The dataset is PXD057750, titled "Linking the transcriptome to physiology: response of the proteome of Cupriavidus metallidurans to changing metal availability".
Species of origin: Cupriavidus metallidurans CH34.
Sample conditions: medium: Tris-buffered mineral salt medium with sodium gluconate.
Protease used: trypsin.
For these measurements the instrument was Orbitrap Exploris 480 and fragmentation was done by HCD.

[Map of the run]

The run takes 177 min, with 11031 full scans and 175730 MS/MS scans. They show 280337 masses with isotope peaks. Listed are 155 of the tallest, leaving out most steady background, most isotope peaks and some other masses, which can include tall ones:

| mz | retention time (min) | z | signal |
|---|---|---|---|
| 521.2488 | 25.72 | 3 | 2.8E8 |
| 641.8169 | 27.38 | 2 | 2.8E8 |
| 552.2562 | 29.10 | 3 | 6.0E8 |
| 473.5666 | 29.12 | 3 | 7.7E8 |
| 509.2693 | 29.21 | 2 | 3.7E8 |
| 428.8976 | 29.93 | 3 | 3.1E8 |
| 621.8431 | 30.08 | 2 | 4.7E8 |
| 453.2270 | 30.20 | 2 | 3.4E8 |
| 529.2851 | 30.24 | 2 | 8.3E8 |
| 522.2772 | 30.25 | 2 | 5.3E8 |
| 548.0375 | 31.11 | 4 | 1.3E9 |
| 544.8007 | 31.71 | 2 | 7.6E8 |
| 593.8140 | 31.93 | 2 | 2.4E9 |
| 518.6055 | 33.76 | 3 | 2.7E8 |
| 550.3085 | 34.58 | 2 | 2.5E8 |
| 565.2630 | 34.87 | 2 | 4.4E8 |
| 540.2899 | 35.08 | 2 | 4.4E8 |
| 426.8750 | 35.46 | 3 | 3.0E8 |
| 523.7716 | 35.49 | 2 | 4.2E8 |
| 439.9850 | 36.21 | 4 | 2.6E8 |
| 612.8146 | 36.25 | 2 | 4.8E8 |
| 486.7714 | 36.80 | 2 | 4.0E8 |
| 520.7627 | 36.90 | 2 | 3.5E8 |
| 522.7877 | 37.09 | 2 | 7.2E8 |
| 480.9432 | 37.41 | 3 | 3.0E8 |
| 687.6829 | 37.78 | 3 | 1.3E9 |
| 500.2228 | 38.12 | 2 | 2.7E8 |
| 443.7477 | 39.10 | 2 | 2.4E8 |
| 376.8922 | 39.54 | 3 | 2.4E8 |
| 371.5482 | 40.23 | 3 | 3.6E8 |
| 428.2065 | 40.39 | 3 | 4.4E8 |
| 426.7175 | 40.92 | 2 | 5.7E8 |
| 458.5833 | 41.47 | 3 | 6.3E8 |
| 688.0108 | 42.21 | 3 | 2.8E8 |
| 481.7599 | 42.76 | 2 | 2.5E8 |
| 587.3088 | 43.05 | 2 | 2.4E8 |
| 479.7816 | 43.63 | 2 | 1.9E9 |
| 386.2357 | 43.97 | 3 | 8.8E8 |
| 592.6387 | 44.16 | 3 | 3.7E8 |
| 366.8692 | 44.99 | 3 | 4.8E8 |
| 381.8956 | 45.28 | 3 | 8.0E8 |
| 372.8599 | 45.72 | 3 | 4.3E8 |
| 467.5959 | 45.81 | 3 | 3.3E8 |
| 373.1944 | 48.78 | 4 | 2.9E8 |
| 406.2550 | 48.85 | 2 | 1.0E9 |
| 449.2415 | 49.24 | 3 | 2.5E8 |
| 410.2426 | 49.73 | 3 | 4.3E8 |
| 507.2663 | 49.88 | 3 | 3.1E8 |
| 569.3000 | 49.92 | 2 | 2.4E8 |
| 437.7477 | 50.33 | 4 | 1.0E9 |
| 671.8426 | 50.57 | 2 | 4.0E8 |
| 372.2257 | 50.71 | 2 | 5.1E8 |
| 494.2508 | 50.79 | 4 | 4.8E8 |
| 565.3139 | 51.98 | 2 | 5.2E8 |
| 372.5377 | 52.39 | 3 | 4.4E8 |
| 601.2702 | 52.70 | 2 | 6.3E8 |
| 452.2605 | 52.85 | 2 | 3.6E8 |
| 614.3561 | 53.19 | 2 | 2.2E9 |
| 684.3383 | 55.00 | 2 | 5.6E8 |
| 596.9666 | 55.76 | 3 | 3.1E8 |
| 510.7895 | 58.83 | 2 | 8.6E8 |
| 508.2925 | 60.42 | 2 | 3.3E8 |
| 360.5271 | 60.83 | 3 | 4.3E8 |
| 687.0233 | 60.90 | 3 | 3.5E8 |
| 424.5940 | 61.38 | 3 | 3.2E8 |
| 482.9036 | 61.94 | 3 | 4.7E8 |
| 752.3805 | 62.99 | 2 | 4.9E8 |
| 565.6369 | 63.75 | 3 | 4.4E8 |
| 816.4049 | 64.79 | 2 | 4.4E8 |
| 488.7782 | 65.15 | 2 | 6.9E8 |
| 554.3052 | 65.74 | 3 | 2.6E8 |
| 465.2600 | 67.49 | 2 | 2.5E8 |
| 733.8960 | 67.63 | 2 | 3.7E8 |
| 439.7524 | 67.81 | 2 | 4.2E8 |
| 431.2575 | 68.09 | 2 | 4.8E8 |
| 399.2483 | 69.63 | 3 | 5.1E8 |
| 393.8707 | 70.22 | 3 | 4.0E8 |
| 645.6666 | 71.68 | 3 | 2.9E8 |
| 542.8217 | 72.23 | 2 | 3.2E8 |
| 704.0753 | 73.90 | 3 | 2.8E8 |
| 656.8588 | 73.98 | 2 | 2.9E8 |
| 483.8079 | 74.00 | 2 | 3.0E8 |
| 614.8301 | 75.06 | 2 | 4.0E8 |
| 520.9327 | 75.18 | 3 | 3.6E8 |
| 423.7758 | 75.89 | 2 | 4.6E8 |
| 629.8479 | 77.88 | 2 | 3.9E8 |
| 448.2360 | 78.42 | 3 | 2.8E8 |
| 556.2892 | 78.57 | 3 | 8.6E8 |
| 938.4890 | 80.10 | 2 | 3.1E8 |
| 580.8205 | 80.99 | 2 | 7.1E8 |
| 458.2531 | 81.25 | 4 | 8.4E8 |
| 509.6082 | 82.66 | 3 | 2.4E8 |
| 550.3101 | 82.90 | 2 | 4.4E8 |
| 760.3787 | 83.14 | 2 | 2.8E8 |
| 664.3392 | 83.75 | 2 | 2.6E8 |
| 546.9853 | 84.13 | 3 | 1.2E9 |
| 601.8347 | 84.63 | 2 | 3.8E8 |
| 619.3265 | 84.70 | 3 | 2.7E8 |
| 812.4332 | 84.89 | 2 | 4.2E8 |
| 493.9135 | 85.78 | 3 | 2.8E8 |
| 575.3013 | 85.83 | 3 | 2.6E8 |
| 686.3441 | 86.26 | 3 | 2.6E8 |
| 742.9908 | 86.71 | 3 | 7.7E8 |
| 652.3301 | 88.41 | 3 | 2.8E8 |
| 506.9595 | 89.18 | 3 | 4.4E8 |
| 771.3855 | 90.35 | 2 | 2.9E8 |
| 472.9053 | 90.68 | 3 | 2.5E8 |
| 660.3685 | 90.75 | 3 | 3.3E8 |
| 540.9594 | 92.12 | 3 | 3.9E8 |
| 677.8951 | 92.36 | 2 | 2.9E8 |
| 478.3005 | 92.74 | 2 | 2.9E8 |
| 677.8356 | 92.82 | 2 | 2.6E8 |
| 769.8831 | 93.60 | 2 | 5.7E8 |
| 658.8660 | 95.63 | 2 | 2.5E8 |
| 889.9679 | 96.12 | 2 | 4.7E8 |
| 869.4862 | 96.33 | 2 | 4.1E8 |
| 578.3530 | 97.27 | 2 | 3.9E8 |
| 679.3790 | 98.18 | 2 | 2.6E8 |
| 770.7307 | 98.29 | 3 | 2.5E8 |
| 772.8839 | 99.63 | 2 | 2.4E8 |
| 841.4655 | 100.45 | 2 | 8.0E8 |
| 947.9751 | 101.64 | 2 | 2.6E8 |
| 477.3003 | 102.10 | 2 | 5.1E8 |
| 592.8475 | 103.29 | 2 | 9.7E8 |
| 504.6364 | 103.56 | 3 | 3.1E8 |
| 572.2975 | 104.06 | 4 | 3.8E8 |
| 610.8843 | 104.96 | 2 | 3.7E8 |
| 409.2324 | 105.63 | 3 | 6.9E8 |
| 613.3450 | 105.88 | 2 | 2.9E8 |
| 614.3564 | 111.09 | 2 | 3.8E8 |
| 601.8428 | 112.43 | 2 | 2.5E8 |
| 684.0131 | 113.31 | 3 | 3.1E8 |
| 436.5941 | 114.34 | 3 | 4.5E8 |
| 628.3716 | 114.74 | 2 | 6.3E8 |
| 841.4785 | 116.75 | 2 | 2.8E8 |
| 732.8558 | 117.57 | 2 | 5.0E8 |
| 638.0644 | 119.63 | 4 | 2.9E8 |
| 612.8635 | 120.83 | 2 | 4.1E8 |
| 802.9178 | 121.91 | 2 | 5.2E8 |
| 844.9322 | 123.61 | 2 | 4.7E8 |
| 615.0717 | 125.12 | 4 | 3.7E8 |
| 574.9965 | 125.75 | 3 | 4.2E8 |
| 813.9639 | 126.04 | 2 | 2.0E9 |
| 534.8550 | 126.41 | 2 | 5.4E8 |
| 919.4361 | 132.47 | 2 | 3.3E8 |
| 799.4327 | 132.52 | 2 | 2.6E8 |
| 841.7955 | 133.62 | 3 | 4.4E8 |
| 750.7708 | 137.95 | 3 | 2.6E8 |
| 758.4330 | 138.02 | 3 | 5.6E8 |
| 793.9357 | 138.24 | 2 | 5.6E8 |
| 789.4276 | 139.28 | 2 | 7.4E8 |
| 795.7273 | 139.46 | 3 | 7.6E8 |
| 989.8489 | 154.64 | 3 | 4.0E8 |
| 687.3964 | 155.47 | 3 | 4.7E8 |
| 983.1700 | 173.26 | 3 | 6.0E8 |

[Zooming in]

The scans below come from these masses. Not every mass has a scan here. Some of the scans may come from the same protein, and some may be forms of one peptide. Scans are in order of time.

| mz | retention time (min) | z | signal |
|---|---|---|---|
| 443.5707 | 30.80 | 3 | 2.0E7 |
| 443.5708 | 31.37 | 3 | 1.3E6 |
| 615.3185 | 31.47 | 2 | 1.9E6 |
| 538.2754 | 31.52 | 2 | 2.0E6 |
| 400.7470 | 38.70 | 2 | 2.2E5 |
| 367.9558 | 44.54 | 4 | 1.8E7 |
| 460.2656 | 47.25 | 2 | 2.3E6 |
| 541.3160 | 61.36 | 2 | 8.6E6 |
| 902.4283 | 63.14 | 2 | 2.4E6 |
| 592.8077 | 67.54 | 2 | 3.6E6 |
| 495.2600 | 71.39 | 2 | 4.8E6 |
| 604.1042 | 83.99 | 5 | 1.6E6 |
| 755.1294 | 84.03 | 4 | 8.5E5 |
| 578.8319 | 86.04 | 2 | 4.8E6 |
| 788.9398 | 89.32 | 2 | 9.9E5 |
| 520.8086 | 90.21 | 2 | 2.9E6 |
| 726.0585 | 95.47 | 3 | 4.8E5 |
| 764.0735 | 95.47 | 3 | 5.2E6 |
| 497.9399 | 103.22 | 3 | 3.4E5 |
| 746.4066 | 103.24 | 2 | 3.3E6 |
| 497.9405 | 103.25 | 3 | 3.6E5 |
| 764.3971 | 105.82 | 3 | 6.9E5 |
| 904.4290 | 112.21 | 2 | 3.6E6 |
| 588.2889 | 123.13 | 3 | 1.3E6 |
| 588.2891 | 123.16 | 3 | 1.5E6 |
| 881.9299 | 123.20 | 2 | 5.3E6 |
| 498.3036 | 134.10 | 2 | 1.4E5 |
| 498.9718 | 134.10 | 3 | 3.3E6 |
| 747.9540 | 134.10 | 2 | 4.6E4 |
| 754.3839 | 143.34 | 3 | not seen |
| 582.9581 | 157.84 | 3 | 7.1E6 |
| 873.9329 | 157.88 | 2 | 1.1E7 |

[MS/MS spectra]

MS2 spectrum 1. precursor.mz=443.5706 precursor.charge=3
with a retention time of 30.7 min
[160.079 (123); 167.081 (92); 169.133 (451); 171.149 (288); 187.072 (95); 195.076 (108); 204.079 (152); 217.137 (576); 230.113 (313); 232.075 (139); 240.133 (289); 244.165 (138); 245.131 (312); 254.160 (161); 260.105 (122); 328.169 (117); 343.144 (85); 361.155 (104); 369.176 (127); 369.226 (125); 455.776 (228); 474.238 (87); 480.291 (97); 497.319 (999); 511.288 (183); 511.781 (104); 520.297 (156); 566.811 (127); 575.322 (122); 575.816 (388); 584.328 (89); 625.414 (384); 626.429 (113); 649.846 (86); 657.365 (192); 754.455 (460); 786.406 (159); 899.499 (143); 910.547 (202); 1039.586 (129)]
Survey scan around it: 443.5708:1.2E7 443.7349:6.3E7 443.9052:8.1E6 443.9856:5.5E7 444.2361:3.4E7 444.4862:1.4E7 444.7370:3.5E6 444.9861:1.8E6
Peak identities: 171.149 is a2; 254.160 is y2-18; 657.365 is y6; 786.406 is y7; 899.499 is y8
Suggested sequence: VVC(cam)ALEGEAKPR
Match confidence: 0.90
Protein: Regulator of nucleoside diphosphate kinase (rnk, Q1LHP9)
Probable co-eluting peptide: IMTQMQEGVEKPRPK/4 at m/z 443.73, with 244.165 is y2; 245.131 is b2; 474.238 is b4; 497.319 is y4; 625.414 is y5; 754.455 is y6; 910.547 is y8; 1039.586 is y9

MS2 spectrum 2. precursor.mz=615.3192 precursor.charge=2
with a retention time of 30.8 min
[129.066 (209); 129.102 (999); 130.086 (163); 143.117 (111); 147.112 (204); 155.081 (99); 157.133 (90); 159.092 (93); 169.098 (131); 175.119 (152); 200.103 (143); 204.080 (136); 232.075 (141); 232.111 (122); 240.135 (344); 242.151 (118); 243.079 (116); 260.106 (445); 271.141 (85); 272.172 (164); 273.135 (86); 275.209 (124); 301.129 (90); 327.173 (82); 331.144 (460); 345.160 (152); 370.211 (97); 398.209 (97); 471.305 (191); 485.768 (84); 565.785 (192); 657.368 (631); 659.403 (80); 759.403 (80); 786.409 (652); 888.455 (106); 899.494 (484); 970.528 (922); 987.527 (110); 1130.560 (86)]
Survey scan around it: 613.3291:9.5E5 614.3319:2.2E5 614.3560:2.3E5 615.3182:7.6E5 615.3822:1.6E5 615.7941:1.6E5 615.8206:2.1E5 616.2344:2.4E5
Relative to scan 1, this peptide measures about 99.07 Da lighter. Recurring here: that scan's y6, y7 and y8.
Peak identities: 175.119 is y1; 204.080 is C(cam)A-28 internal; 232.075 is C(cam)A internal; 232.111 is a2; 260.106 is b2; 272.172 is y2; 331.144 is b3; 345.160 is C(cam)AL internal; 471.305 is y4; 485.768 is y9^2; 565.785 is y10^2; 657.368 is y6; 786.409 is y7; 899.494 is y8; 970.528 is y9; 1130.560 is y10
Suggested sequence: VC(cam)ALEGEAKPR
Match confidence: 0.99
Protein: Regulator of nucleoside diphosphate kinase (rnk, Q1LHP9)

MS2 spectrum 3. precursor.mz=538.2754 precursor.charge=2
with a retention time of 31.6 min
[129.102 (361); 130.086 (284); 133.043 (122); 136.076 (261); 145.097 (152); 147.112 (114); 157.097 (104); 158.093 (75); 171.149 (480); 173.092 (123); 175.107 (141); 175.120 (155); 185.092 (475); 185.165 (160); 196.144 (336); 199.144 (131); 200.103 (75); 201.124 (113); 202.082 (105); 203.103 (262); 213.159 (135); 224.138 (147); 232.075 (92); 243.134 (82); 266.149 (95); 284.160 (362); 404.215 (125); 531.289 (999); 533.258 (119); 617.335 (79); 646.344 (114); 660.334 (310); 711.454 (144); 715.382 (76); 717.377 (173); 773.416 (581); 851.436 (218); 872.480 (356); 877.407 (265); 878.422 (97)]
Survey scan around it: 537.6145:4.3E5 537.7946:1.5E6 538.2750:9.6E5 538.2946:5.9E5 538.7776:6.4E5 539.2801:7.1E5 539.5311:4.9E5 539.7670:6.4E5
Against scan 1, the neutral mass is about 253.15 Da lighter. Shifted by that mass: scan 1's y6 to 404.215 (y4 here), y7 to 533.258 (y5 here), y8 to 646.344 (y6 here).
Peak identities: 129.102 is y1-18; 130.086 is y1-17; 133.043 is immonium C(cam); 147.112 is y1; 171.149 is a2; 199.144 is b2; 201.124 is y2-17; 404.215 is y4; 533.258 is y5; 646.344 is y6; 717.377 is y7; 877.407 is y8
Suggested sequence: VVC(cam)ALEGEAK
Match confidence: 0.99
Protein: Regulator of nucleoside diphosphate kinase (rnk, Q1LHP9)

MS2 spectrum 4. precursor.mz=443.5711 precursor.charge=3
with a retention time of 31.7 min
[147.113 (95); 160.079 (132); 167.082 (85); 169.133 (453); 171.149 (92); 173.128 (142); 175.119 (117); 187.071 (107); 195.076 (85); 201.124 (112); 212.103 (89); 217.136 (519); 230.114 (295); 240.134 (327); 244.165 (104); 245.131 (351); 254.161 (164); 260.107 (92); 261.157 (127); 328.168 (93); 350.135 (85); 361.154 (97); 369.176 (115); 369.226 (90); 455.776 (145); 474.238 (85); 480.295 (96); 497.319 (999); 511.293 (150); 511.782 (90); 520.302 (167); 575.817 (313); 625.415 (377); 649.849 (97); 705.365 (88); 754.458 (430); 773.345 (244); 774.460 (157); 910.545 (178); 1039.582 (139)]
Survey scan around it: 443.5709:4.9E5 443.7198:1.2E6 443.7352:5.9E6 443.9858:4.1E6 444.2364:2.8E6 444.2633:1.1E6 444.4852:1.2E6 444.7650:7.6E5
Peak identities: 171.149 is a2; 175.119 is y1; 254.161 is y2-18
Suggested sequence: VVC(cam)ALEGEAKPR
Match confidence: 0.60
Protein: Regulator of nucleoside diphosphate kinase (rnk, Q1LHP9), if the peptide is right
Probable co-eluting peptide: IMTQMQEGVEKPRPK/4 at m/z 443.73, with 147.113 is y1; 244.165 is y2; 245.131 is b2; 474.238 is b4; 497.319 is y4; 625.415 is y5; 754.458 is y6; 910.545 is y8

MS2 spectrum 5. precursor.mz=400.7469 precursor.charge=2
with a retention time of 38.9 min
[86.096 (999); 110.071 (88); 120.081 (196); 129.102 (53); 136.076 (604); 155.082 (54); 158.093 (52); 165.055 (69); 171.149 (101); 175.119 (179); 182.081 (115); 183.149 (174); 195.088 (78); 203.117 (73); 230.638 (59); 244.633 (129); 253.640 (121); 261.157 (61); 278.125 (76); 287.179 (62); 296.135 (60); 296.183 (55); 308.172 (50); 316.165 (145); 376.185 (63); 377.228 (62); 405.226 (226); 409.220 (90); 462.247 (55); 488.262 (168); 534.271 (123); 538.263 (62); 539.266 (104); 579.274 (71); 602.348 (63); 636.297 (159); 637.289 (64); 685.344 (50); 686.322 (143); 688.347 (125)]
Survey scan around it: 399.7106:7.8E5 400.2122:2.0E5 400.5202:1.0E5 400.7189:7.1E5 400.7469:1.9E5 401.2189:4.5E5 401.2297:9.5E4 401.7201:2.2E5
Peak identities: 86.096 is immonium L/I; 129.102 is y1-18; 171.149 is a2; 261.157 is y3; 376.185 is y4; 602.348 is y6
Suggested sequence: VVLIDGGK
Match confidence: 0.50
Runners-up: VVGEVLGK, probability 0.10
Protein: UvrABC system protein C (uvrC, Q1LKN9), if the peptide is right

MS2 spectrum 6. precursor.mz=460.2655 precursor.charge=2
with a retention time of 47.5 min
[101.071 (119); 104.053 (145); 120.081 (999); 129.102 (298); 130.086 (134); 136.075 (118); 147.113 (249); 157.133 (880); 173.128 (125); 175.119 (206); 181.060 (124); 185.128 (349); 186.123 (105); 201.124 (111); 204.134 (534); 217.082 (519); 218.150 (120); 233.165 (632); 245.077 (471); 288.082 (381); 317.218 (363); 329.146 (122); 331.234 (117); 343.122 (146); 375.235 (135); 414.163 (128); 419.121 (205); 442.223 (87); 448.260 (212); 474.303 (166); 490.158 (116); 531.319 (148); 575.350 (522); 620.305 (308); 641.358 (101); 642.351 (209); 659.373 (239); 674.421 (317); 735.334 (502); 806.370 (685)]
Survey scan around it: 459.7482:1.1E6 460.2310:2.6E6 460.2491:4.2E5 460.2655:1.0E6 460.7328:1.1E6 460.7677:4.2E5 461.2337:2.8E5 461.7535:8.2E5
Peak identities: 101.071 is immonium Q; 120.081 is immonium F; 129.102 is y1-18; 130.086 is y1-17; 147.113 is y1; 201.124 is y2-17; 218.150 is y2; 233.165 is a2; 329.146 is QAE internal; 331.234 is y3; 531.319 is y5; 641.358 is y6-18; 642.351 is y6-17; 659.373 is y6
Suggested sequence: FIQAELAK
Match confidence: 0.95
Protein: Extra-cytoplasmic solute receptor (Bug) (bug, Q1LEW2)
Probable co-eluting peptide: DEVTVSLR/2 at m/z 459.75, with 175.119 is y1; 245.077 is b2; 375.235 is y3; 474.303 is y4; 575.350 is y5; 674.421 is y6

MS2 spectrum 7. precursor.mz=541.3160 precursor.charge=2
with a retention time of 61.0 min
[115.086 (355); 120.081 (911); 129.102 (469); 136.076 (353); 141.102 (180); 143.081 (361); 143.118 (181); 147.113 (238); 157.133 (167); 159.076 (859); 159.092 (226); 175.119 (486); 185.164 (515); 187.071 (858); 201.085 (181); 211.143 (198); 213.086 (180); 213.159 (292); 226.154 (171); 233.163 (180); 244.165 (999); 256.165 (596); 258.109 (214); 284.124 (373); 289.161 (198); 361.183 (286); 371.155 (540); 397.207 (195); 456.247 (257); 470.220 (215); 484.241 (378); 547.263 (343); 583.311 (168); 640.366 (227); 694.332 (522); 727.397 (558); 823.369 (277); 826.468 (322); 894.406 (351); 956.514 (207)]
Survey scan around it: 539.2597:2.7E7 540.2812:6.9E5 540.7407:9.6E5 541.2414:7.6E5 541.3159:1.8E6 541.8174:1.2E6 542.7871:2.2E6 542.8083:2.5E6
Peak identities: 115.086 is a2; 129.102 is y1-18; 143.081 is b2; 147.113 is y1; 226.154 is y2-18; 244.165 is y2; 256.165 is b3; 284.124 is PDA internal; 371.155 is SPDA internal; 397.207 is PDAI internal; 640.366 is y6; 727.397 is y7; 826.468 is y8
Suggested sequence: AAIVSPDAIPK
Match confidence: 0.99
Protein: Regulator of nucleoside diphosphate kinase (rnk, Q1LHP9)

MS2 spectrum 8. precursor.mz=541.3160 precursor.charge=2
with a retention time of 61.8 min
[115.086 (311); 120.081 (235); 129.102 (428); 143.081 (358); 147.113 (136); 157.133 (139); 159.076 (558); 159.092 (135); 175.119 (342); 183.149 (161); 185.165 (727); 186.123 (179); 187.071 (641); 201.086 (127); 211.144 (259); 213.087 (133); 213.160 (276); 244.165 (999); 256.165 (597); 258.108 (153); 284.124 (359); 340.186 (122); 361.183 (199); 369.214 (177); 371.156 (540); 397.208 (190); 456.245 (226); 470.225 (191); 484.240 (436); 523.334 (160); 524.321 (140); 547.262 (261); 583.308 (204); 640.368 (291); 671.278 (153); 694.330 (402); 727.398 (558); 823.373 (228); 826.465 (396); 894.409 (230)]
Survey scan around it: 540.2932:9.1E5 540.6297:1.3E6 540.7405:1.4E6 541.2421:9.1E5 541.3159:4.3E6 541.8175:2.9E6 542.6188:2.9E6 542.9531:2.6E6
Same precursor as scan 7. Recurring here: that scan's b2, b3, y1, y2, y6, y7 and y8.
Peak identities: 115.086 is a2; 129.102 is y1-18; 143.081 is b2; 147.113 is y1; 244.165 is y2; 256.165 is b3; 284.124 is PDA internal; 371.156 is SPDA internal; 397.208 is PDAI internal; 640.368 is y6; 727.398 is y7; 826.465 is y8
Suggested sequence: AAIVSPDAIPK
Match confidence: 0.99
Protein: Regulator of nucleoside diphosphate kinase (rnk, Q1LHP9)

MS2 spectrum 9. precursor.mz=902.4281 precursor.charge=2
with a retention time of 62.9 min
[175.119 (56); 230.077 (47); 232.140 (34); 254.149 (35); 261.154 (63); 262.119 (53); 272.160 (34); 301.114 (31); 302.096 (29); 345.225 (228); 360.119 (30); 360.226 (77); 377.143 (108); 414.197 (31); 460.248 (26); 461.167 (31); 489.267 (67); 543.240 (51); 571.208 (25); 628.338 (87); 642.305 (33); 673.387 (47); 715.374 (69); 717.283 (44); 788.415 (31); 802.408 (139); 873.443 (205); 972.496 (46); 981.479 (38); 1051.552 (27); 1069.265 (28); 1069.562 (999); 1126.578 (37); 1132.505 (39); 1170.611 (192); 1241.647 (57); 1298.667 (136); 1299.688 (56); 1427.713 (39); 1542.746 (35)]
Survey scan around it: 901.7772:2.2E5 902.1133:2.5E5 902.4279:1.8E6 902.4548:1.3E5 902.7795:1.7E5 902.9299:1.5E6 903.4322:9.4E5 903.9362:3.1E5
Peak identities: 175.119 is y1; 230.077 is ND internal; 232.140 is y2; 262.119 is b2; 302.096 is DEG internal; 345.225 is y3; 360.119 is b3-17; 377.143 is b3; 460.248 is y4; 628.338 is y6; 715.374 is y7; 717.283 is b7-18; 802.408 is y8; 873.443 is y9; 1051.552 is y11-18; 1069.562 is y11; 1170.611 is y12; 1241.647 is y13; 1298.667 is y14; 1427.713 is y15; 1542.746 is y16
Suggested sequence: FNDEGATPVASSPADLGR
Match confidence: 0.99
Protein: Extra-cytoplasmic solute receptor (Bug) (bug, Q1LEW2)

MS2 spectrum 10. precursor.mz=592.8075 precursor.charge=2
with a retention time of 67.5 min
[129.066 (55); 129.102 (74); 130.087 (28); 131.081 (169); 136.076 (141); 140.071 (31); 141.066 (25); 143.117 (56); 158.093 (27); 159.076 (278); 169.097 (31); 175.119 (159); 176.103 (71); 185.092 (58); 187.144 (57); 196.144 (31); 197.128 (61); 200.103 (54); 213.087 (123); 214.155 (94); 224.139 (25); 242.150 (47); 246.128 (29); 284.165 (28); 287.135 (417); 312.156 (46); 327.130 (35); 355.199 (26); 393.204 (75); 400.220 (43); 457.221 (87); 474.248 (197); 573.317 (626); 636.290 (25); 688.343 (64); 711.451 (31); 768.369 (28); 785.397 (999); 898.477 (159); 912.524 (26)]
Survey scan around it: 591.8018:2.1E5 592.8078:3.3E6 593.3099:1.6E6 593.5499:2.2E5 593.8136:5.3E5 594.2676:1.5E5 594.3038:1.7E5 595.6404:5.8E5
Peak identities: 131.081 is a2; 141.066 is b2-18; 158.093 is y1-17; 159.076 is b2; 169.097 is PA internal; 175.119 is y1; 185.092 is PD-28 internal; 197.128 is VP internal; 200.103 is AQ internal; 213.087 is PD internal; 214.155 is QL-28 internal; 242.150 is QL internal; 287.135 is b3; 312.156 is PDV internal; 393.204 is y7^2; 400.220 is b4; 457.221 is y4-17; 474.248 is y4; 573.317 is y5; 688.343 is y6; 768.369 is y7-17; 785.397 is y7; 898.477 is y8
Suggested sequence: SAQLPDVPAMR
Match confidence: 0.99
Protein: Extra-cytoplasmic solute receptor (Bug) (bug, Q1LEW2)

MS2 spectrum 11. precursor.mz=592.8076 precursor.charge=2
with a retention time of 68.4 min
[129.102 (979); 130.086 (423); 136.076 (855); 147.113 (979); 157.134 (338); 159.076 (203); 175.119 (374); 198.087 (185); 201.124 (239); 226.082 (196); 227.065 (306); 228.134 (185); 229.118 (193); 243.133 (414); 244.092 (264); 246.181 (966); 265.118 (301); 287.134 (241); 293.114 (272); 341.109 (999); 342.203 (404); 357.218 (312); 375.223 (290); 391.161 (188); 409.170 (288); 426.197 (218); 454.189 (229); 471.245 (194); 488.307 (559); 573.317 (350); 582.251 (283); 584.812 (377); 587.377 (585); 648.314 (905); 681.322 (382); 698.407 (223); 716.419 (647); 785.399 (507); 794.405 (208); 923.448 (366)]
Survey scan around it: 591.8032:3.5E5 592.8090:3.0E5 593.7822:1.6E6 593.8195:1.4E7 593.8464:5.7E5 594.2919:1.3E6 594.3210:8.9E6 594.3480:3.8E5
The same precursor as scan 10. Recurring here: scan 10's b2, b3, y1, y5 and y7.
Peak identities: 159.076 is b2; 175.119 is y1; 287.134 is b3; 573.317 is y5; 785.399 is y7
Suggested sequence: SAQLPDVPAMR
Match confidence: 0.90
Protein: Extra-cytoplasmic solute receptor (Bug) (bug, Q1LEW2)

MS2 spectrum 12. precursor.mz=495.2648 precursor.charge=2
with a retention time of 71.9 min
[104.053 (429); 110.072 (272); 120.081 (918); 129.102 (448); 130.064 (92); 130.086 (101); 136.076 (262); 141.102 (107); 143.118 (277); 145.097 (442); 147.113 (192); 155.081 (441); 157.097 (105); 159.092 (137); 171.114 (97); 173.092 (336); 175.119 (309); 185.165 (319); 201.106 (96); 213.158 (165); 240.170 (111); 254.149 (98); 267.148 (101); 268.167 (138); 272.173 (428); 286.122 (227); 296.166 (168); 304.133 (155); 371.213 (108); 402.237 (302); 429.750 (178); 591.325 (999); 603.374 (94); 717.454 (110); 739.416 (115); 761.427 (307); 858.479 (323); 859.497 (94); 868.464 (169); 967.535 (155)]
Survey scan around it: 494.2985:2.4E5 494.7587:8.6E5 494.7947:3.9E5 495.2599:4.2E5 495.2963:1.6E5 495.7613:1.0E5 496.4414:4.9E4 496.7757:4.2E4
Peak identities: 104.053 is immonium M; 136.076 is immonium Y; 175.119 is y1; 201.106 is a2; 254.149 is PGV internal; 268.167 is PGL internal; 286.122 is b3; 296.166 is y5^2; 429.750 is y8^2; 591.325 is y5; 761.427 is y7; 858.479 is y8
Suggested sequence: MPGLPGVYR
Match confidence: 0.80
Protein: UvrABC system protein C (uvrC, Q1LKN9), if the peptide is right

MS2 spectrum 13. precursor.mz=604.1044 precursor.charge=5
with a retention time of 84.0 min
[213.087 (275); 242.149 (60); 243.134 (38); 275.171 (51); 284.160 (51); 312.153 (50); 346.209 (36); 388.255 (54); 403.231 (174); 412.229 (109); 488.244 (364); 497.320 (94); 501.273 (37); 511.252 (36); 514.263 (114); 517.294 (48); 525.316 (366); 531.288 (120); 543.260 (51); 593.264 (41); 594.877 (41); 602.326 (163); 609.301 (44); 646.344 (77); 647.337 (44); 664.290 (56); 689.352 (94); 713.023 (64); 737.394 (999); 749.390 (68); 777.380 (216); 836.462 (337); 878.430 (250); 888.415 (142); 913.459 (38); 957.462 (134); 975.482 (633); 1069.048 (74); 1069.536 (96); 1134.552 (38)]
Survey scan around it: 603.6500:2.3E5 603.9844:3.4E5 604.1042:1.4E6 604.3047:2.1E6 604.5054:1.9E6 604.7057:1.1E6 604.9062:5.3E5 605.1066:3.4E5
Peak identities: 242.149 is LAG internal; 275.171 is y3; 284.160 is SPV internal; 346.209 is y4; 403.231 is y5; 501.273 is b9^2; 511.252 is PGELN internal; 514.263 is y6-17; 531.288 is y6; 602.326 is y7; 689.352 is b21^3; 713.023 is b22^3; 749.390 is y8; 888.415 is y28^3; 957.462 is b30^3; 1069.048 is b22^2; 1134.552 is b23^2
Suggested sequence: KKPGELNYASSGN(deam)GSPVHLAGAMFAQGAGAK
Match confidence: 0.70
Protein: Extra-cytoplasmic solute receptor (Bug) (bug, Q1LEW2), if the peptide is right

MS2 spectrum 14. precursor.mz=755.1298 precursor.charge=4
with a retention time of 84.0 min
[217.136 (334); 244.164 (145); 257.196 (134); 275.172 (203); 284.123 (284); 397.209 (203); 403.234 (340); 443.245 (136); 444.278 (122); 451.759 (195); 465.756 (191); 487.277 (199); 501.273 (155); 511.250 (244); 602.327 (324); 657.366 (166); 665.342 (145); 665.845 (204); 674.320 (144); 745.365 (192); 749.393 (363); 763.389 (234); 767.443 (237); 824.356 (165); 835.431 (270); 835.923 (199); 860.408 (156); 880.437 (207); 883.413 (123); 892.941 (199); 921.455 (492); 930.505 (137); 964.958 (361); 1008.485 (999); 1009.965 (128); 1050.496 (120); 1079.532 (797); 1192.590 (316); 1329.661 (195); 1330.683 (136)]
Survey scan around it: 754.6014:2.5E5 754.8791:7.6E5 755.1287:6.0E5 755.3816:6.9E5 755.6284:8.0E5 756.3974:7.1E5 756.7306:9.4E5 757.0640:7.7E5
Peak identities: 257.196 is b2; 275.172 is y3; 284.123 is PGE internal; 397.209 is PGEL internal; 403.234 is y5; 465.756 is b8^2; 501.273 is b9^2; 511.250 is PGELN internal; 602.327 is y7; 665.342 is y14^2; 665.845 is y14^2+i; 674.320 is PGELNY internal; 749.393 is y8; 767.443 is b7; 835.431 is y18^2; 880.437 is y9; 892.941 is y19^2; 921.455 is y20^2; 930.505 is b8; 964.958 is y21^2; 1008.485 is y11; 1079.532 is y12; 1329.661 is y14
Suggested sequence: KKPGELNYASSGN(deam)GSPVHLAGAMFAQGAGAK via the M+1 peak
Match confidence: 0.90
Protein: Extra-cytoplasmic solute receptor (Bug) (bug, Q1LEW2)

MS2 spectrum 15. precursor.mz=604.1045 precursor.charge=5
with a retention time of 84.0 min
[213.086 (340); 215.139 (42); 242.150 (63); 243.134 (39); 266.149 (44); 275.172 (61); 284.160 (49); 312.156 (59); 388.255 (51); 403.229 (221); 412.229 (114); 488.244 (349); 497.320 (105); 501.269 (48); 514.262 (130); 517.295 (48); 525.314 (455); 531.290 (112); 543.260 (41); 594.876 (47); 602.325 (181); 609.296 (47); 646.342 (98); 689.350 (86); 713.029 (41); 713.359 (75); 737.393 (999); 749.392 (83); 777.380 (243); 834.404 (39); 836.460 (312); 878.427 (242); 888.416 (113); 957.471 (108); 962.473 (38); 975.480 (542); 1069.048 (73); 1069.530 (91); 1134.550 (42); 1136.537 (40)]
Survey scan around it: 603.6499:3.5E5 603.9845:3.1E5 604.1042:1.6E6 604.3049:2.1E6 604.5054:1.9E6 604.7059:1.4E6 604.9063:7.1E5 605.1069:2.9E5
Peak identities: 242.150 is LAG internal; 266.149 is y6^2; 275.172 is y3; 284.160 is SPV internal; 403.229 is y5; 501.269 is b9^2; 514.262 is y6-17; 531.290 is y6; 602.325 is y7; 689.350 is b21^3; 713.029 is b22^3; 713.359 is b22^3+i; 749.392 is y8; 888.416 is y28^3; 957.471 is b30^3; 1069.048 is b22^2; 1134.550 is b23^2
Suggested sequence: KKPGELNYASSGN(deam)GSPVHLAGAMFAQGAGAK
Match confidence: 0.65
Runners-up: KKPGELN(deam)YASSGNGSPVHLAGAMFAQGAGAK, probability 0.05
Protein: Extra-cytoplasmic solute receptor (Bug) (bug, Q1LEW2), if the peptide is right

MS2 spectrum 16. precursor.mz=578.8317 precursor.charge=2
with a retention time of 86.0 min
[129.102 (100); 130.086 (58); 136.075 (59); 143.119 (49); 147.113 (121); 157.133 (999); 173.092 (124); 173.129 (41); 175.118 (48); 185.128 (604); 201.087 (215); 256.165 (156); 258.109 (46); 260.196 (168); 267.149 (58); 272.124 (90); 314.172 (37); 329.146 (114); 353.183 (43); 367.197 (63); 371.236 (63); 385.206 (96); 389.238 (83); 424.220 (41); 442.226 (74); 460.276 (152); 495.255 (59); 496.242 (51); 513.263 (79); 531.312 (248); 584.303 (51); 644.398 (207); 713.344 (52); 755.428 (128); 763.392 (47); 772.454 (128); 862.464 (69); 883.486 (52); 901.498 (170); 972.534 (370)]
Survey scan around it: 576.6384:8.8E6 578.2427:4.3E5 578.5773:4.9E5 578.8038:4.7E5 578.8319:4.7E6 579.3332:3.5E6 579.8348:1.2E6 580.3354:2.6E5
Peak identities: 129.102 is y1-18; 130.086 is y1-17; 147.113 is y1; 157.133 is a2; 173.092 is AE-28 internal; 185.128 is b2; 201.087 is AE internal; 256.165 is b3; 258.109 is EQ internal; 260.196 is y2; 272.124 is AAE internal; 314.172 is LAE internal; 329.146 is AEQ internal; 367.197 is b4-18; 385.206 is b4; 389.238 is y3; 442.226 is LAEQ internal; 460.276 is y4; 495.255 is b5-18; 496.242 is b5-17; 513.263 is b5; 531.312 is y5; 644.398 is y6; 755.428 is y7-17; 772.454 is y7; 883.486 is y8-18; 901.498 is y8; 972.534 is y9
Suggested sequence: ALAEQLAAELK
Match confidence: 0.99
Protein: Extra-cytoplasmic solute receptor (Bug) (bug, Q1LEW2)

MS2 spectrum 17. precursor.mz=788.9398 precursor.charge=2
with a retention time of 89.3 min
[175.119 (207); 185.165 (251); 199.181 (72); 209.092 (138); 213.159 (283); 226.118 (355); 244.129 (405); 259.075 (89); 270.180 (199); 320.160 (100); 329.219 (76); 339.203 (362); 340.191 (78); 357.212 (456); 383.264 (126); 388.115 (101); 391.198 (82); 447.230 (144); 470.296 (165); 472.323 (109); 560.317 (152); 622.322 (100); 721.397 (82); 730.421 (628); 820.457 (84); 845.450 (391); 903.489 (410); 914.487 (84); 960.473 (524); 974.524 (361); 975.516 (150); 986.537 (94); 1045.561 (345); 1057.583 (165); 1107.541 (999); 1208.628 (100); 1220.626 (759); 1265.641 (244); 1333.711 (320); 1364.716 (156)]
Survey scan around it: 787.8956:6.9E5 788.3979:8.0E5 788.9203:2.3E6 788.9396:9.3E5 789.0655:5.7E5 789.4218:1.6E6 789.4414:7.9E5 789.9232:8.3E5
Peak identities: 175.119 is y1; 185.165 is a2; 213.159 is b2; 320.160 is VGY internal; 391.198 is VGYA internal; 472.323 is y4; 903.489 is y9; 974.524 is y10; 1045.561 is y11; 1208.628 is y12; 1265.641 is y13; 1364.716 is y14
Suggested sequence: IVVGYAAGGTTDILAR
Match confidence: 0.99
Protein: Extra-cytoplasmic solute receptor (Bug) (bug, Q1LEW2)

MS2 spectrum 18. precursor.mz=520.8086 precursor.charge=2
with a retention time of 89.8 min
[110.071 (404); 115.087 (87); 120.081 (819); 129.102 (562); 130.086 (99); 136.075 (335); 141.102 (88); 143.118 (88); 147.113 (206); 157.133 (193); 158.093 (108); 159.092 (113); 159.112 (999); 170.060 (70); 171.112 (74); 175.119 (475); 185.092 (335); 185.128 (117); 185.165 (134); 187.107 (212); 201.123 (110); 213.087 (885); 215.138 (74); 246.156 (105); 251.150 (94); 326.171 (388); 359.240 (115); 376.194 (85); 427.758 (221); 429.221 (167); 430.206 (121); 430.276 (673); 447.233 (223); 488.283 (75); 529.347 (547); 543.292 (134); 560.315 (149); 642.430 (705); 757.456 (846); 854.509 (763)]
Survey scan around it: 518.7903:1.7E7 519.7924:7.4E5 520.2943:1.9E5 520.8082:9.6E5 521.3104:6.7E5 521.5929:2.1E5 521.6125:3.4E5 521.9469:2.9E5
Peak identities: 143.118 is VA-28 internal; 157.133 is AL-28 internal; 158.093 is y1-17; 159.112 is a2; 171.112 is VA internal; 175.119 is y1; 185.092 is PD-28 internal; 185.128 is AL internal; 187.107 is b2; 213.087 is PD internal; 246.156 is y2; 326.171 is PDL internal; 359.240 is y3; 427.758 is y8^2; 430.276 is y4; 529.347 is y5; 642.430 is y6; 757.456 is y7; 854.509 is y8
Suggested sequence: SVPDLVALAR
Match confidence: 0.99
Protein: Extra-cytoplasmic solute receptor (Bug) (bug, Q1LEW2)

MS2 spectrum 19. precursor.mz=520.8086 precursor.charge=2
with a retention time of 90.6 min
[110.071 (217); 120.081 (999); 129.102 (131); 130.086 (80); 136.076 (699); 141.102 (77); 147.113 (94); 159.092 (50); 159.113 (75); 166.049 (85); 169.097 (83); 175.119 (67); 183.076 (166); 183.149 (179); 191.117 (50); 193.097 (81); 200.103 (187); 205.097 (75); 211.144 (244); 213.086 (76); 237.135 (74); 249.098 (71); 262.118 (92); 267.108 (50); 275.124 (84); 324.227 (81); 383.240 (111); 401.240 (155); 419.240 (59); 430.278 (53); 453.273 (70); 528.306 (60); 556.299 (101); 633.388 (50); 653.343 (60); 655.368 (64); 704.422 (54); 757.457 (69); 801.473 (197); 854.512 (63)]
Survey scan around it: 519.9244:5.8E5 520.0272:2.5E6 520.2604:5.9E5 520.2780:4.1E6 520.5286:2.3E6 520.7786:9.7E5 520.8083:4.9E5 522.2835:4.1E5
Same precursor as scan 18. Recurring here: scan 18's y1, y4, y7 and y8.
Peak identities: 159.113 is a2; 169.097 is b2-18; 175.119 is y1; 419.240 is y8-17^2; 430.278 is y4; 757.457 is y7; 854.512 is y8
Suggested sequence: SVPDLVALAR
Match confidence: 0.90
Protein: Extra-cytoplasmic solute receptor (Bug) (bug, Q1LEW2)

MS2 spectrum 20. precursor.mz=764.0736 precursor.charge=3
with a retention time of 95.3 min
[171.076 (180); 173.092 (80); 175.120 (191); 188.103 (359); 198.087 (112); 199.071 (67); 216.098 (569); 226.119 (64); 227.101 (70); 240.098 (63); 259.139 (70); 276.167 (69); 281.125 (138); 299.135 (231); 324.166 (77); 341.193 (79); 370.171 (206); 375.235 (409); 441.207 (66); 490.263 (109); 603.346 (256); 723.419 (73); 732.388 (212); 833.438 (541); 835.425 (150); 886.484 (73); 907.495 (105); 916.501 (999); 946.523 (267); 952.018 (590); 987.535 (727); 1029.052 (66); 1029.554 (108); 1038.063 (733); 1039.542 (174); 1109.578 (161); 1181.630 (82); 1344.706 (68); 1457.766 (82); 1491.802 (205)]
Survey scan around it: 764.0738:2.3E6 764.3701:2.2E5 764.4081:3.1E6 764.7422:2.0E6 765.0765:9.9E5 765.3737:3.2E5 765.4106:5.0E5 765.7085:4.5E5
Peak identities: 173.092 is TA internal; 175.120 is y1; 188.103 is a2; 198.087 is b2-18; 199.071 is b2-17; 216.098 is b2; 259.139 is y2-17; 276.167 is y2; 299.135 is b3-18; 341.193 is PSR internal; 370.171 is b4-18; 375.235 is y3; 441.207 is b5-18; 490.263 is y4; 603.346 is y5; 732.388 is y6; 833.438 is y7; 835.425 is b16-18^2; 907.495 is y16-18^2; 916.501 is y16^2; 946.523 is y8; 952.018 is y17^2; 987.535 is y18^2; 1029.052 is y19-18^2; 1029.554 is y19-17^2; 1038.063 is y19^2; 1109.578 is y9; 1181.630 is b12; 1457.766 is b14; 1491.802 is y13
Suggested sequence: NTTAAPSRPATLYLTELDVTR
Match confidence: 0.99
Protein: Regulator of nucleoside diphosphate kinase (rnk, Q1LHP9)

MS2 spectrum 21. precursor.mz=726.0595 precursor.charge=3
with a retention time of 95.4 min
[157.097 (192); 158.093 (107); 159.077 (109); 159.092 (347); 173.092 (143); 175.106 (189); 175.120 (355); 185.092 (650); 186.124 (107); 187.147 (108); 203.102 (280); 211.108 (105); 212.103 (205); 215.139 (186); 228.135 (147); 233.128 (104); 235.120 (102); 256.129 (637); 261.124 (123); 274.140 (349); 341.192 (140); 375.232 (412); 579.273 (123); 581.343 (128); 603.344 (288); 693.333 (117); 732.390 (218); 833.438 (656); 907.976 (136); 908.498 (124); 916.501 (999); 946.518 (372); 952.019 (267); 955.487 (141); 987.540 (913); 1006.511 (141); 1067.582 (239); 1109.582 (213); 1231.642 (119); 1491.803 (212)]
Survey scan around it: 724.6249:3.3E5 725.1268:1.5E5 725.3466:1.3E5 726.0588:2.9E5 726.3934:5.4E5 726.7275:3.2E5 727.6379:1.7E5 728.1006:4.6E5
Compared with scan 20, this peptide measures about 114.04 Da lighter. The two peak together, so the shorter may have broken off the longer in the ion source. Shared peaks include that scan's y6, y7, y8, y9, y13, y16^2, y17^2 and y18^2. Shifted by that mass: that scan's b12 to 1067.582 (b11 here).
Peak identities: 158.093 is y1-17; 173.092 is TA internal; 175.106 is a2; 175.120 is y1; 185.092 is b2-18; 203.102 is b2; 215.139 is TL internal; 256.129 is b3-18; 274.140 is b3; 341.192 is PSR internal; 375.232 is y3; 603.344 is y5; 732.390 is y6; 833.438 is y7; 907.976 is y16-17^2; 916.501 is y16^2; 946.518 is y8; 952.019 is y17^2; 987.540 is y18^2; 1067.582 is b11; 1109.582 is y9; 1491.803 is y13
Suggested sequence: TTAAPSRPATLYLTELDVTR
Match confidence: 0.99
Protein: Regulator of nucleoside diphosphate kinase (rnk, Q1LHP9)

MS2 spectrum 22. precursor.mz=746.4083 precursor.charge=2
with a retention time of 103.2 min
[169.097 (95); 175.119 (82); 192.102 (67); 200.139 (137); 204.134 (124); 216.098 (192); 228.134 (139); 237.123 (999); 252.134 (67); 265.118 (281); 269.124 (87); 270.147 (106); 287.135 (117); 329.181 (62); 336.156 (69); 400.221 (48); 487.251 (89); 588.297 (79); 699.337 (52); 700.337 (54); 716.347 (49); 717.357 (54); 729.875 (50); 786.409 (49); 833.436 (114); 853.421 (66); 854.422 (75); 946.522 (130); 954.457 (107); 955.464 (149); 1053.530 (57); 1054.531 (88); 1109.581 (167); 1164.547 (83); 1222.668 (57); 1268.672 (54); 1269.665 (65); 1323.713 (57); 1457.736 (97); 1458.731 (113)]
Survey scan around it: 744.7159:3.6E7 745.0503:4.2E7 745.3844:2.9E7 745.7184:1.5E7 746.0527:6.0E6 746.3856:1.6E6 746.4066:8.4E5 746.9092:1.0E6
Relative to scan 21, the neutral mass is about 684.35 Da lighter. Recurring here: that scan's y1, y7, y8 and y9.
Peak identities: 169.097 is b2; 175.119 is y1; 252.134 is b3-18; 270.147 is b3; 833.436 is y7; 946.522 is y8; 1109.581 is y9; 1222.668 is y10; 1323.713 is y11
Suggested sequence: PATLYLTELDVTR
Match confidence: 0.99
Protein: Regulator of nucleoside diphosphate kinase (rnk, Q1LHP9)

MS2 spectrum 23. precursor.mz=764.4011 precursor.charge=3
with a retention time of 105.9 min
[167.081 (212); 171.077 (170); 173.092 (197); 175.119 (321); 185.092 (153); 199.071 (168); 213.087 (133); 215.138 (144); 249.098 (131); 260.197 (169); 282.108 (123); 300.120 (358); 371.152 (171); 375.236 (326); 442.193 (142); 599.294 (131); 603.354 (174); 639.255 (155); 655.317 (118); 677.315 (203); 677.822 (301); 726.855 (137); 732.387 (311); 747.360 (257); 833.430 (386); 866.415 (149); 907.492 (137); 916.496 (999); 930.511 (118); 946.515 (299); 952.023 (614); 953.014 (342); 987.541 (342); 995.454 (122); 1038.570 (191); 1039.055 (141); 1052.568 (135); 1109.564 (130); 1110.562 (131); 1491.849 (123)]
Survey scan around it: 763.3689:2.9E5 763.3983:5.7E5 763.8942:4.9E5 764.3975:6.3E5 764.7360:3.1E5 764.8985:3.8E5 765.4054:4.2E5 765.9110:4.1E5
Compared with scan 20, the neutral mass is about 0.98 Da heavier. Recurring here: scan 20's y5, y6, y7, y8, y9, y16^2, y17^2 and y18^2.
Peak identities: 167.081 is PS-18 internal; 173.092 is TA internal; 175.119 is y1; 185.092 is PS internal; 199.071 is b2-18; 215.138 is TL internal; 300.120 is b3-18; 371.152 is b4-18; 375.236 is y3; 442.193 is b5-18; 603.354 is y5; 732.387 is y6; 833.430 is y7; 907.492 is y16-18^2; 916.496 is y16^2; 946.515 is y8; 952.023 is y17^2; 987.541 is y18^2; 1109.564 is y9; 1110.562 is y9+i
Suggested sequence: N(deam)TTAAPSRPATLYLTELDVTR
Match confidence: 0.90
Protein: Regulator of nucleoside diphosphate kinase (rnk, Q1LHP9)

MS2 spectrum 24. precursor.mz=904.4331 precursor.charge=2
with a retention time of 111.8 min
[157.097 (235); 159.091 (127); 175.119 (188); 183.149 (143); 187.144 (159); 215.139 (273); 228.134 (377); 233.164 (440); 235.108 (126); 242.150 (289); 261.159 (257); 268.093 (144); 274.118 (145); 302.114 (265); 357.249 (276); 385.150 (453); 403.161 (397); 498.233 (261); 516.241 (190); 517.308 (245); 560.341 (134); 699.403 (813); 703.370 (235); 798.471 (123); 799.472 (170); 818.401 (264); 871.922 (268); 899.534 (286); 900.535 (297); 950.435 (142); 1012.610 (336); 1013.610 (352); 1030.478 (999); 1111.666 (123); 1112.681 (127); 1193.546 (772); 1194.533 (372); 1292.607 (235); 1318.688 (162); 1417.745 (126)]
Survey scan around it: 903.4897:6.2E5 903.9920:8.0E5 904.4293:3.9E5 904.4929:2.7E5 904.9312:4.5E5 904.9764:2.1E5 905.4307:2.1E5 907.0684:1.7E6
Peak identities: 159.091 is immonium W; 175.119 is y1; 187.144 is TL-28 internal; 215.139 is TL internal; 274.118 is a2; 302.114 is b2; 385.150 is b3-18; 403.161 is b3; 498.233 is b4-18; 516.241 is b4; 517.308 is y5; 703.370 is y7; 818.401 is y8; 1030.478 is y10; 1193.546 is y11; 1292.607 is y12
Suggested sequence: DWTLVYPDDADLATGR
Match confidence: 0.90
Protein: Regulator of nucleoside diphosphate kinase (rnk, Q1LHP9)
Probable co-eluting peptide: LFADTM(ox)VLTVPASSPIK/2 at m/z 903.49, with 261.159 is b2; 357.249 is y3; 699.403 is y7; 798.471 is y8; 1012.610 is y10; 1111.666 is y11

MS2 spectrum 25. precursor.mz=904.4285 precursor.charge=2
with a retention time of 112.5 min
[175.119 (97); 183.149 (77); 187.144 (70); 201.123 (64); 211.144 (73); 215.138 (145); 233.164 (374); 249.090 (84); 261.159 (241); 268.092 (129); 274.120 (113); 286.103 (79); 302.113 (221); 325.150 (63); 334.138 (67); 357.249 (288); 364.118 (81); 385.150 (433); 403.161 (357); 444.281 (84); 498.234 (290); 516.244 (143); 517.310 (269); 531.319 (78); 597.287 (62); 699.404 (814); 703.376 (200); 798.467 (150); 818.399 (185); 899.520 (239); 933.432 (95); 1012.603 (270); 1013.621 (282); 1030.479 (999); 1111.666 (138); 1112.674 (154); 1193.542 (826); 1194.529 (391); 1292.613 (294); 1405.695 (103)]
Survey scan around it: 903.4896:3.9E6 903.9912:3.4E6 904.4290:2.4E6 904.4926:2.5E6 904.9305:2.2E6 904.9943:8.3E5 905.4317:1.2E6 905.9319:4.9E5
Same precursor as scan 24. Recurring here: that scan's b4, y1, y5, y7, y8, y10, y11 and y12.
Peak identities: 175.119 is y1; 187.144 is TL-28 internal; 215.138 is TL internal; 274.120 is a2; 302.113 is b2; 385.150 is b3-18; 403.161 is b3; 498.234 is b4-18; 516.244 is b4; 517.310 is y5; 703.376 is y7; 818.399 is y8; 933.432 is y9; 1030.479 is y10; 1193.542 is y11; 1292.613 is y12; 1405.695 is y13
Suggested sequence: DWTLVYPDDADLATGR
Match confidence: 0.99
Protein: Regulator of nucleoside diphosphate kinase (rnk, Q1LHP9)
Probable co-eluting peptide: LFADTM(ox)VLTVPASSPIK/2 at m/z 903.49, with 261.159 is b2; 357.249 is y3; 444.281 is y4; 699.404 is y7; 798.467 is y8; 899.520 is y9; 1012.603 is y10; 1111.666 is y11

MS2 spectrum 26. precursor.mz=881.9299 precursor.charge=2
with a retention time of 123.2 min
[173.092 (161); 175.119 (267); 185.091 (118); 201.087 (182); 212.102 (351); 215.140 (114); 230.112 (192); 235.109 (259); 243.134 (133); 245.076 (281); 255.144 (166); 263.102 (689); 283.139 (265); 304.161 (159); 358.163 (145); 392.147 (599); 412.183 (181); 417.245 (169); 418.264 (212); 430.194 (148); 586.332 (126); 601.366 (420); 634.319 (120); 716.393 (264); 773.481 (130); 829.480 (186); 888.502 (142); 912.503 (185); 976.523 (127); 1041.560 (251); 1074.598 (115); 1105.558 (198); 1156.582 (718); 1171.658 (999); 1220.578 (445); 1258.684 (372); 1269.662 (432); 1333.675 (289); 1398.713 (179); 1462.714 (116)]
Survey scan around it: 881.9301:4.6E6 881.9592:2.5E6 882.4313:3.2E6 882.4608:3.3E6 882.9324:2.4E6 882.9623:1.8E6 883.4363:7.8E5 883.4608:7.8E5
Peak identities: 175.119 is y1; 212.102 is b3-18; 230.112 is b3; 283.139 is b4-18; 304.161 is y2; 358.163 is ELD internal; 412.183 is b5-18; 417.245 is y3; 430.194 is b5; 601.366 is y5; 716.393 is y6; 829.480 is y7; 976.523 is y8; 1041.560 is y9-64; 1105.558 is y9; 1156.582 is y10-64; 1220.578 is y10; 1269.662 is y11-64; 1333.675 is y11; 1398.713 is y12-64; 1462.714 is y12
Suggested sequence: AGTAELDEM(ox)LDALLER
Match confidence: 0.99
Protein: Regulator of nucleoside diphosphate kinase (rnk, Q1LHP9)

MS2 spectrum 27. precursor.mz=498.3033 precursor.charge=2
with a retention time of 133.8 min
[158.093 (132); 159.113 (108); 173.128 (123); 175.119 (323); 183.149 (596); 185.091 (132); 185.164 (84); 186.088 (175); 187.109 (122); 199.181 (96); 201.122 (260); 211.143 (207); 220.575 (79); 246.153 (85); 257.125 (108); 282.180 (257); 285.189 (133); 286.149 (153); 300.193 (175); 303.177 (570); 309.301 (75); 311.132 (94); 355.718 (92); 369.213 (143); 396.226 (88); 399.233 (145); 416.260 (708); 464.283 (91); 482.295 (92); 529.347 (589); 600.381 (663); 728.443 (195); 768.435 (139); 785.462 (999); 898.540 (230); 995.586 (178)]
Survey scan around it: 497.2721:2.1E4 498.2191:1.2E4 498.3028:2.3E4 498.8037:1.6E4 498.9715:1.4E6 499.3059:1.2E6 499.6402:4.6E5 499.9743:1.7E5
Peak identities: 158.093 is y1-17; 175.119 is y1; 183.149 is a2; 186.088 is GQ internal; 211.143 is b2; 246.153 is y2; 257.125 is GQA internal; 286.149 is y3-17; 303.177 is y3; 396.226 is b4; 399.233 is y4-17; 416.260 is y4; 529.347 is y5; 600.381 is y6; 728.443 is y7; 768.435 is y8-17; 785.462 is y8; 898.540 is y9
Suggested sequence: PIGQALLGAR
Match confidence: 0.99
Protein: Regulator of nucleoside diphosphate kinase (rnk, Q1LHP9)

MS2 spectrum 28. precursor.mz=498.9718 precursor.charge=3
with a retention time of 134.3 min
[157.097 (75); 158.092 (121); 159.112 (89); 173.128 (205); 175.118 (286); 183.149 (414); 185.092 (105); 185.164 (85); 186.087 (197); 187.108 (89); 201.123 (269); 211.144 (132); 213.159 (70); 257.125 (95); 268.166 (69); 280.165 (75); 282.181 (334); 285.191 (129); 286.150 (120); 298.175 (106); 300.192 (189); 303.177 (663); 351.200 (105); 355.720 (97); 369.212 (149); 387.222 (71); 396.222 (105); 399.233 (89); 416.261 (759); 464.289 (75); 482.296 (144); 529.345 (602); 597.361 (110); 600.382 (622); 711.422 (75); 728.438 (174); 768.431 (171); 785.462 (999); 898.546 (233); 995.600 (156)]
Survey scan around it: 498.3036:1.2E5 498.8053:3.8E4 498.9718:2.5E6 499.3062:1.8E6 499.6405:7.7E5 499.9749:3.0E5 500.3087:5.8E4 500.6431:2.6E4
Relative to scan 27, this peptide measures about 499.30 Da heavier. The two peak together, so the shorter may have broken off the longer in the ion source. The peaks in common include that scan's y1, y3, y4, y5, y6, y7, y8 and y9.
Peak identities: 157.097 is SP-28 internal; 158.092 is y1-17; 159.112 is SV-28 internal; 173.128 is a2; 175.118 is y1; 183.149 is PI-28 internal; 185.092 is SP internal; 185.164 is VL-28 internal; 186.087 is GQ internal; 187.108 is SV internal; 201.123 is b2; 211.144 is PI internal; 213.159 is VL internal; 257.125 is GQA internal; 268.166 is PIG internal; 280.165 is LSP-18 internal; 282.181 is b3-18; 286.150 is y3-17; 298.175 is LSP internal; 300.192 is b3; 303.177 is y3; 387.222 is SVLS internal; 396.222 is PIGQ internal; 399.233 is y4-17; 416.261 is y4; 482.296 is b5-18; 529.345 is y5; 597.361 is b6; 600.382 is y6; 728.438 is y7; 768.431 is y8-17; 785.462 is y8; 898.546 is y9; 995.600 is y10
Suggested sequence: LSVLSPIGQALLGAR
Match confidence: 0.98
Protein: Regulator of nucleoside diphosphate kinase (rnk, Q1LHP9)

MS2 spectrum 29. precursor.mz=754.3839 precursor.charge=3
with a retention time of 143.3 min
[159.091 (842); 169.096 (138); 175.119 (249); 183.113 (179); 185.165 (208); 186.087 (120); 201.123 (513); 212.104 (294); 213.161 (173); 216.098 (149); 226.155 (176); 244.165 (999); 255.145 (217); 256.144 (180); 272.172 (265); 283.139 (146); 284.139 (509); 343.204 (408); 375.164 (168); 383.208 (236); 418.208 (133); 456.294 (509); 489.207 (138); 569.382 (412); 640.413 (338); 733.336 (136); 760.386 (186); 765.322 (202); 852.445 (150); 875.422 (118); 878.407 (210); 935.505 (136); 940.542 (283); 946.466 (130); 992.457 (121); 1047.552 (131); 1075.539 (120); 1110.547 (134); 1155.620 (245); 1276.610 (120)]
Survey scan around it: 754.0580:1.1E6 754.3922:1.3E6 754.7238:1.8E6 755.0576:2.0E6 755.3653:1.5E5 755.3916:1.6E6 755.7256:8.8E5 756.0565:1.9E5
Peak identities: 159.091 is immonium W; 169.096 is AP internal; 175.119 is y1; 186.087 is NA internal; 201.123 is a2; 216.098 is NT internal; 255.145 is y2-17; 272.172 is y2; 343.204 is y3; 375.164 is PGYG internal; 456.294 is y4; 489.207 is PGYGN internal; 569.382 is y5; 640.413 is y6; 940.542 is y8; 1155.620 is y10
Suggested sequence: EVPGYGNFEINTWNALLAPR
Match confidence: 0.90
Protein: Extra-cytoplasmic solute receptor (Bug) (bug, Q1LEW2)

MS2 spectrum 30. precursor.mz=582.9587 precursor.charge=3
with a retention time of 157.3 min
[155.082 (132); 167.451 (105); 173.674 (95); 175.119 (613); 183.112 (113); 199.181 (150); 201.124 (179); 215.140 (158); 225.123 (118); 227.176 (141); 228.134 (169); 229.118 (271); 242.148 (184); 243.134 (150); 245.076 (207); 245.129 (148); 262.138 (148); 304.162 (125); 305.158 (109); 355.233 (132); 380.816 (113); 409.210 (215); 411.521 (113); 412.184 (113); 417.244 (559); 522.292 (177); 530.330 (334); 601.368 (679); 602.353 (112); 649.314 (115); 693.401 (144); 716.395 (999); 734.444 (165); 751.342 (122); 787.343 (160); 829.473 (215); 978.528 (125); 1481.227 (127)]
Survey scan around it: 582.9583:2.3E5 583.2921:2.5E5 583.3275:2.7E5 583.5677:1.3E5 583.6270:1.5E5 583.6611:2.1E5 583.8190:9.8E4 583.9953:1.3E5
Compared with scan 26, this peptide measures about 15.99 Da lighter. Recurring here: that scan's y1, y2, y3, y5, y6 and y7.
Peak identities: 175.119 is y1; 199.181 is LL-28 internal; 201.124 is LD-28 internal; 215.140 is EL-28 internal; 225.123 is EL-18 internal; 227.176 is LL internal; 229.118 is LD internal; 243.134 is EL internal; 245.076 is DE internal; 304.162 is y2; 412.184 is b5-18; 417.244 is y3; 530.330 is y4; 601.368 is y5; 716.395 is y6; 787.343 is b8; 829.473 is y7
Suggested sequence: AGTAELDEMLDALLER
Match confidence: 0.99
Protein: Regulator of nucleoside diphosphate kinase (rnk, Q1LHP9)

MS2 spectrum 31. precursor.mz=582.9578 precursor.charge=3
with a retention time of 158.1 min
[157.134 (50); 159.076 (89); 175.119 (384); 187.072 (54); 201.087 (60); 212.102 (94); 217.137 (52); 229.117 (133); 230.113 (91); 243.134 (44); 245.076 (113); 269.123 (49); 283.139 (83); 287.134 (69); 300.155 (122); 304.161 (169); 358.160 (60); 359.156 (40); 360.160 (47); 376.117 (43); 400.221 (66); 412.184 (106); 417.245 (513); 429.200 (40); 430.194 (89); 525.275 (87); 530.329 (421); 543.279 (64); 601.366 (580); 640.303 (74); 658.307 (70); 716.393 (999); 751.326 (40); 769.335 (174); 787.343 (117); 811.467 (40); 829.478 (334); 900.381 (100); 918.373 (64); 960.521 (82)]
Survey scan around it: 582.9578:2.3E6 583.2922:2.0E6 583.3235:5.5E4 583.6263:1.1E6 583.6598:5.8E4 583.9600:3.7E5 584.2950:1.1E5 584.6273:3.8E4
Same precursor as scan 30. The peaks in common include that scan's b8, y1, y2, y3, y4, y5, y6 and y7.
Peak identities: 159.076 is GT internal; 175.119 is y1; 187.072 is DA internal; 201.087 is AE internal; 212.102 is b3-18; 229.117 is LD internal; 230.113 is b3; 243.134 is EL internal; 245.076 is DE internal; 283.139 is b4-18; 287.134 is y2-17; 300.155 is LDA internal; 304.161 is y2; 358.160 is ELD internal; 359.156 is GTAE internal; 360.160 is MLD internal; 376.117 is DEM internal; 400.221 is y3-17; 412.184 is b5-18; 417.245 is y3; 429.200 is AELD internal; 430.194 is b5; 530.329 is y4; 543.279 is b6; 601.366 is y5; 658.307 is b7; 716.393 is y6; 769.335 is b8-18; 787.343 is b8; 811.467 is y7-18; 829.478 is y7; 900.381 is b9-18; 960.521 is y8
Suggested sequence: AGTAELDEMLDALLER
Match confidence: 0.99
Protein: Regulator of nucleoside diphosphate kinase (rnk, Q1LHP9)

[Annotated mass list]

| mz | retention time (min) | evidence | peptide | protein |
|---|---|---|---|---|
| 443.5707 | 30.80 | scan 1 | VVC(cam)ALEGEAKPR | rnk |
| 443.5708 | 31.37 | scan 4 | VVC(cam)ALEGEAKPR (uncertain) | rnk, if the peptide is right |
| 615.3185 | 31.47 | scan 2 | VC(cam)ALEGEAKPR | rnk |
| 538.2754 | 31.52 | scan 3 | VVC(cam)ALEGEAK | rnk |
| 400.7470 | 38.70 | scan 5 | VVLIDGGK (uncertain) | uvrC, if the peptide is right |
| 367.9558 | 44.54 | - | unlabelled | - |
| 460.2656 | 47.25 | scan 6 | FIQAELAK | bug |
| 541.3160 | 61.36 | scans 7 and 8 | AAIVSPDAIPK | rnk |
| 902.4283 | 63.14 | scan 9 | FNDEGATPVASSPADLGR | bug |
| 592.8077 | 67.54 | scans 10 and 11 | SAQLPDVPAMR | bug |
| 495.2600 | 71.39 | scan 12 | MPGLPGVYR (uncertain) | uvrC, if the peptide is right |
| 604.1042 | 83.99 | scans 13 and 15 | KKPGELNYASSGN(deam)GSPVHLAGAMFAQGAGAK (uncertain) | bug, if the peptide is right |
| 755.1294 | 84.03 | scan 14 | KKPGELNYASSGN(deam)GSPVHLAGAMFAQGAGAK via the M+1 peak | bug |
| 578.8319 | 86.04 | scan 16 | ALAEQLAAELK | bug |
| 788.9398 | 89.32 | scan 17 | IVVGYAAGGTTDILAR | bug |
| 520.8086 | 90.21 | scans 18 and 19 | SVPDLVALAR | bug |
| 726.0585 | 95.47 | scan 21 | TTAAPSRPATLYLTELDVTR | rnk |
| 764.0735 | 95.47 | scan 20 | NTTAAPSRPATLYLTELDVTR | rnk |
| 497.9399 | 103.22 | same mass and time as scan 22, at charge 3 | PATLYLTELDVTR | rnk |
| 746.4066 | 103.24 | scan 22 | PATLYLTELDVTR | rnk |
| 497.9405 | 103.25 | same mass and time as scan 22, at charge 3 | PATLYLTELDVTR | rnk |
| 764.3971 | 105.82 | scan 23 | N(deam)TTAAPSRPATLYLTELDVTR | rnk |
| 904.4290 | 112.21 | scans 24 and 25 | DWTLVYPDDADLATGR | rnk |
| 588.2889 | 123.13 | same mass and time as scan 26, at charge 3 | AGTAELDEM(ox)LDALLER | rnk |
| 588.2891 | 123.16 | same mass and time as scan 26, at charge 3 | AGTAELDEM(ox)LDALLER | rnk |
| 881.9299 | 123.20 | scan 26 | AGTAELDEM(ox)LDALLER | rnk |
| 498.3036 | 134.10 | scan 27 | PIGQALLGAR | rnk |
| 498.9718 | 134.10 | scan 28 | LSVLSPIGQALLGAR | rnk |
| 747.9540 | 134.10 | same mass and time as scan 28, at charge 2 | LSVLSPIGQALLGAR | rnk |
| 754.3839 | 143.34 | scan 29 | EVPGYGNFEINTWNALLAPR | bug |
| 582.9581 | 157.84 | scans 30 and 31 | AGTAELDEMLDALLER | rnk |
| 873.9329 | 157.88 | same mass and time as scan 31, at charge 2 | AGTAELDEMLDALLER | rnk |

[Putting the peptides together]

- Scans 1, 2, 3, 7, 8, 20, 21, 22, 23, 24, 25, 26, 27, 28, 30 and 31: 11 peptides of Regulator of nucleoside diphosphate kinase (rnk, Q1LHP9). These scans cover residues 6-26, 34-60 and 69-111 of its 145 residues. Scan 4 may belong here too.
- Scans 6, 9, 10, 11, 14, 16, 17, 18, 19 and 29: 8 peptides of Extra-cytoplasmic solute receptor (Bug) (bug, Q1LEW2). These scans cover residues 35-61, 141-181, 232-262 and 289-314 of its 327 residues. Scans 13 and 15 may belong here too.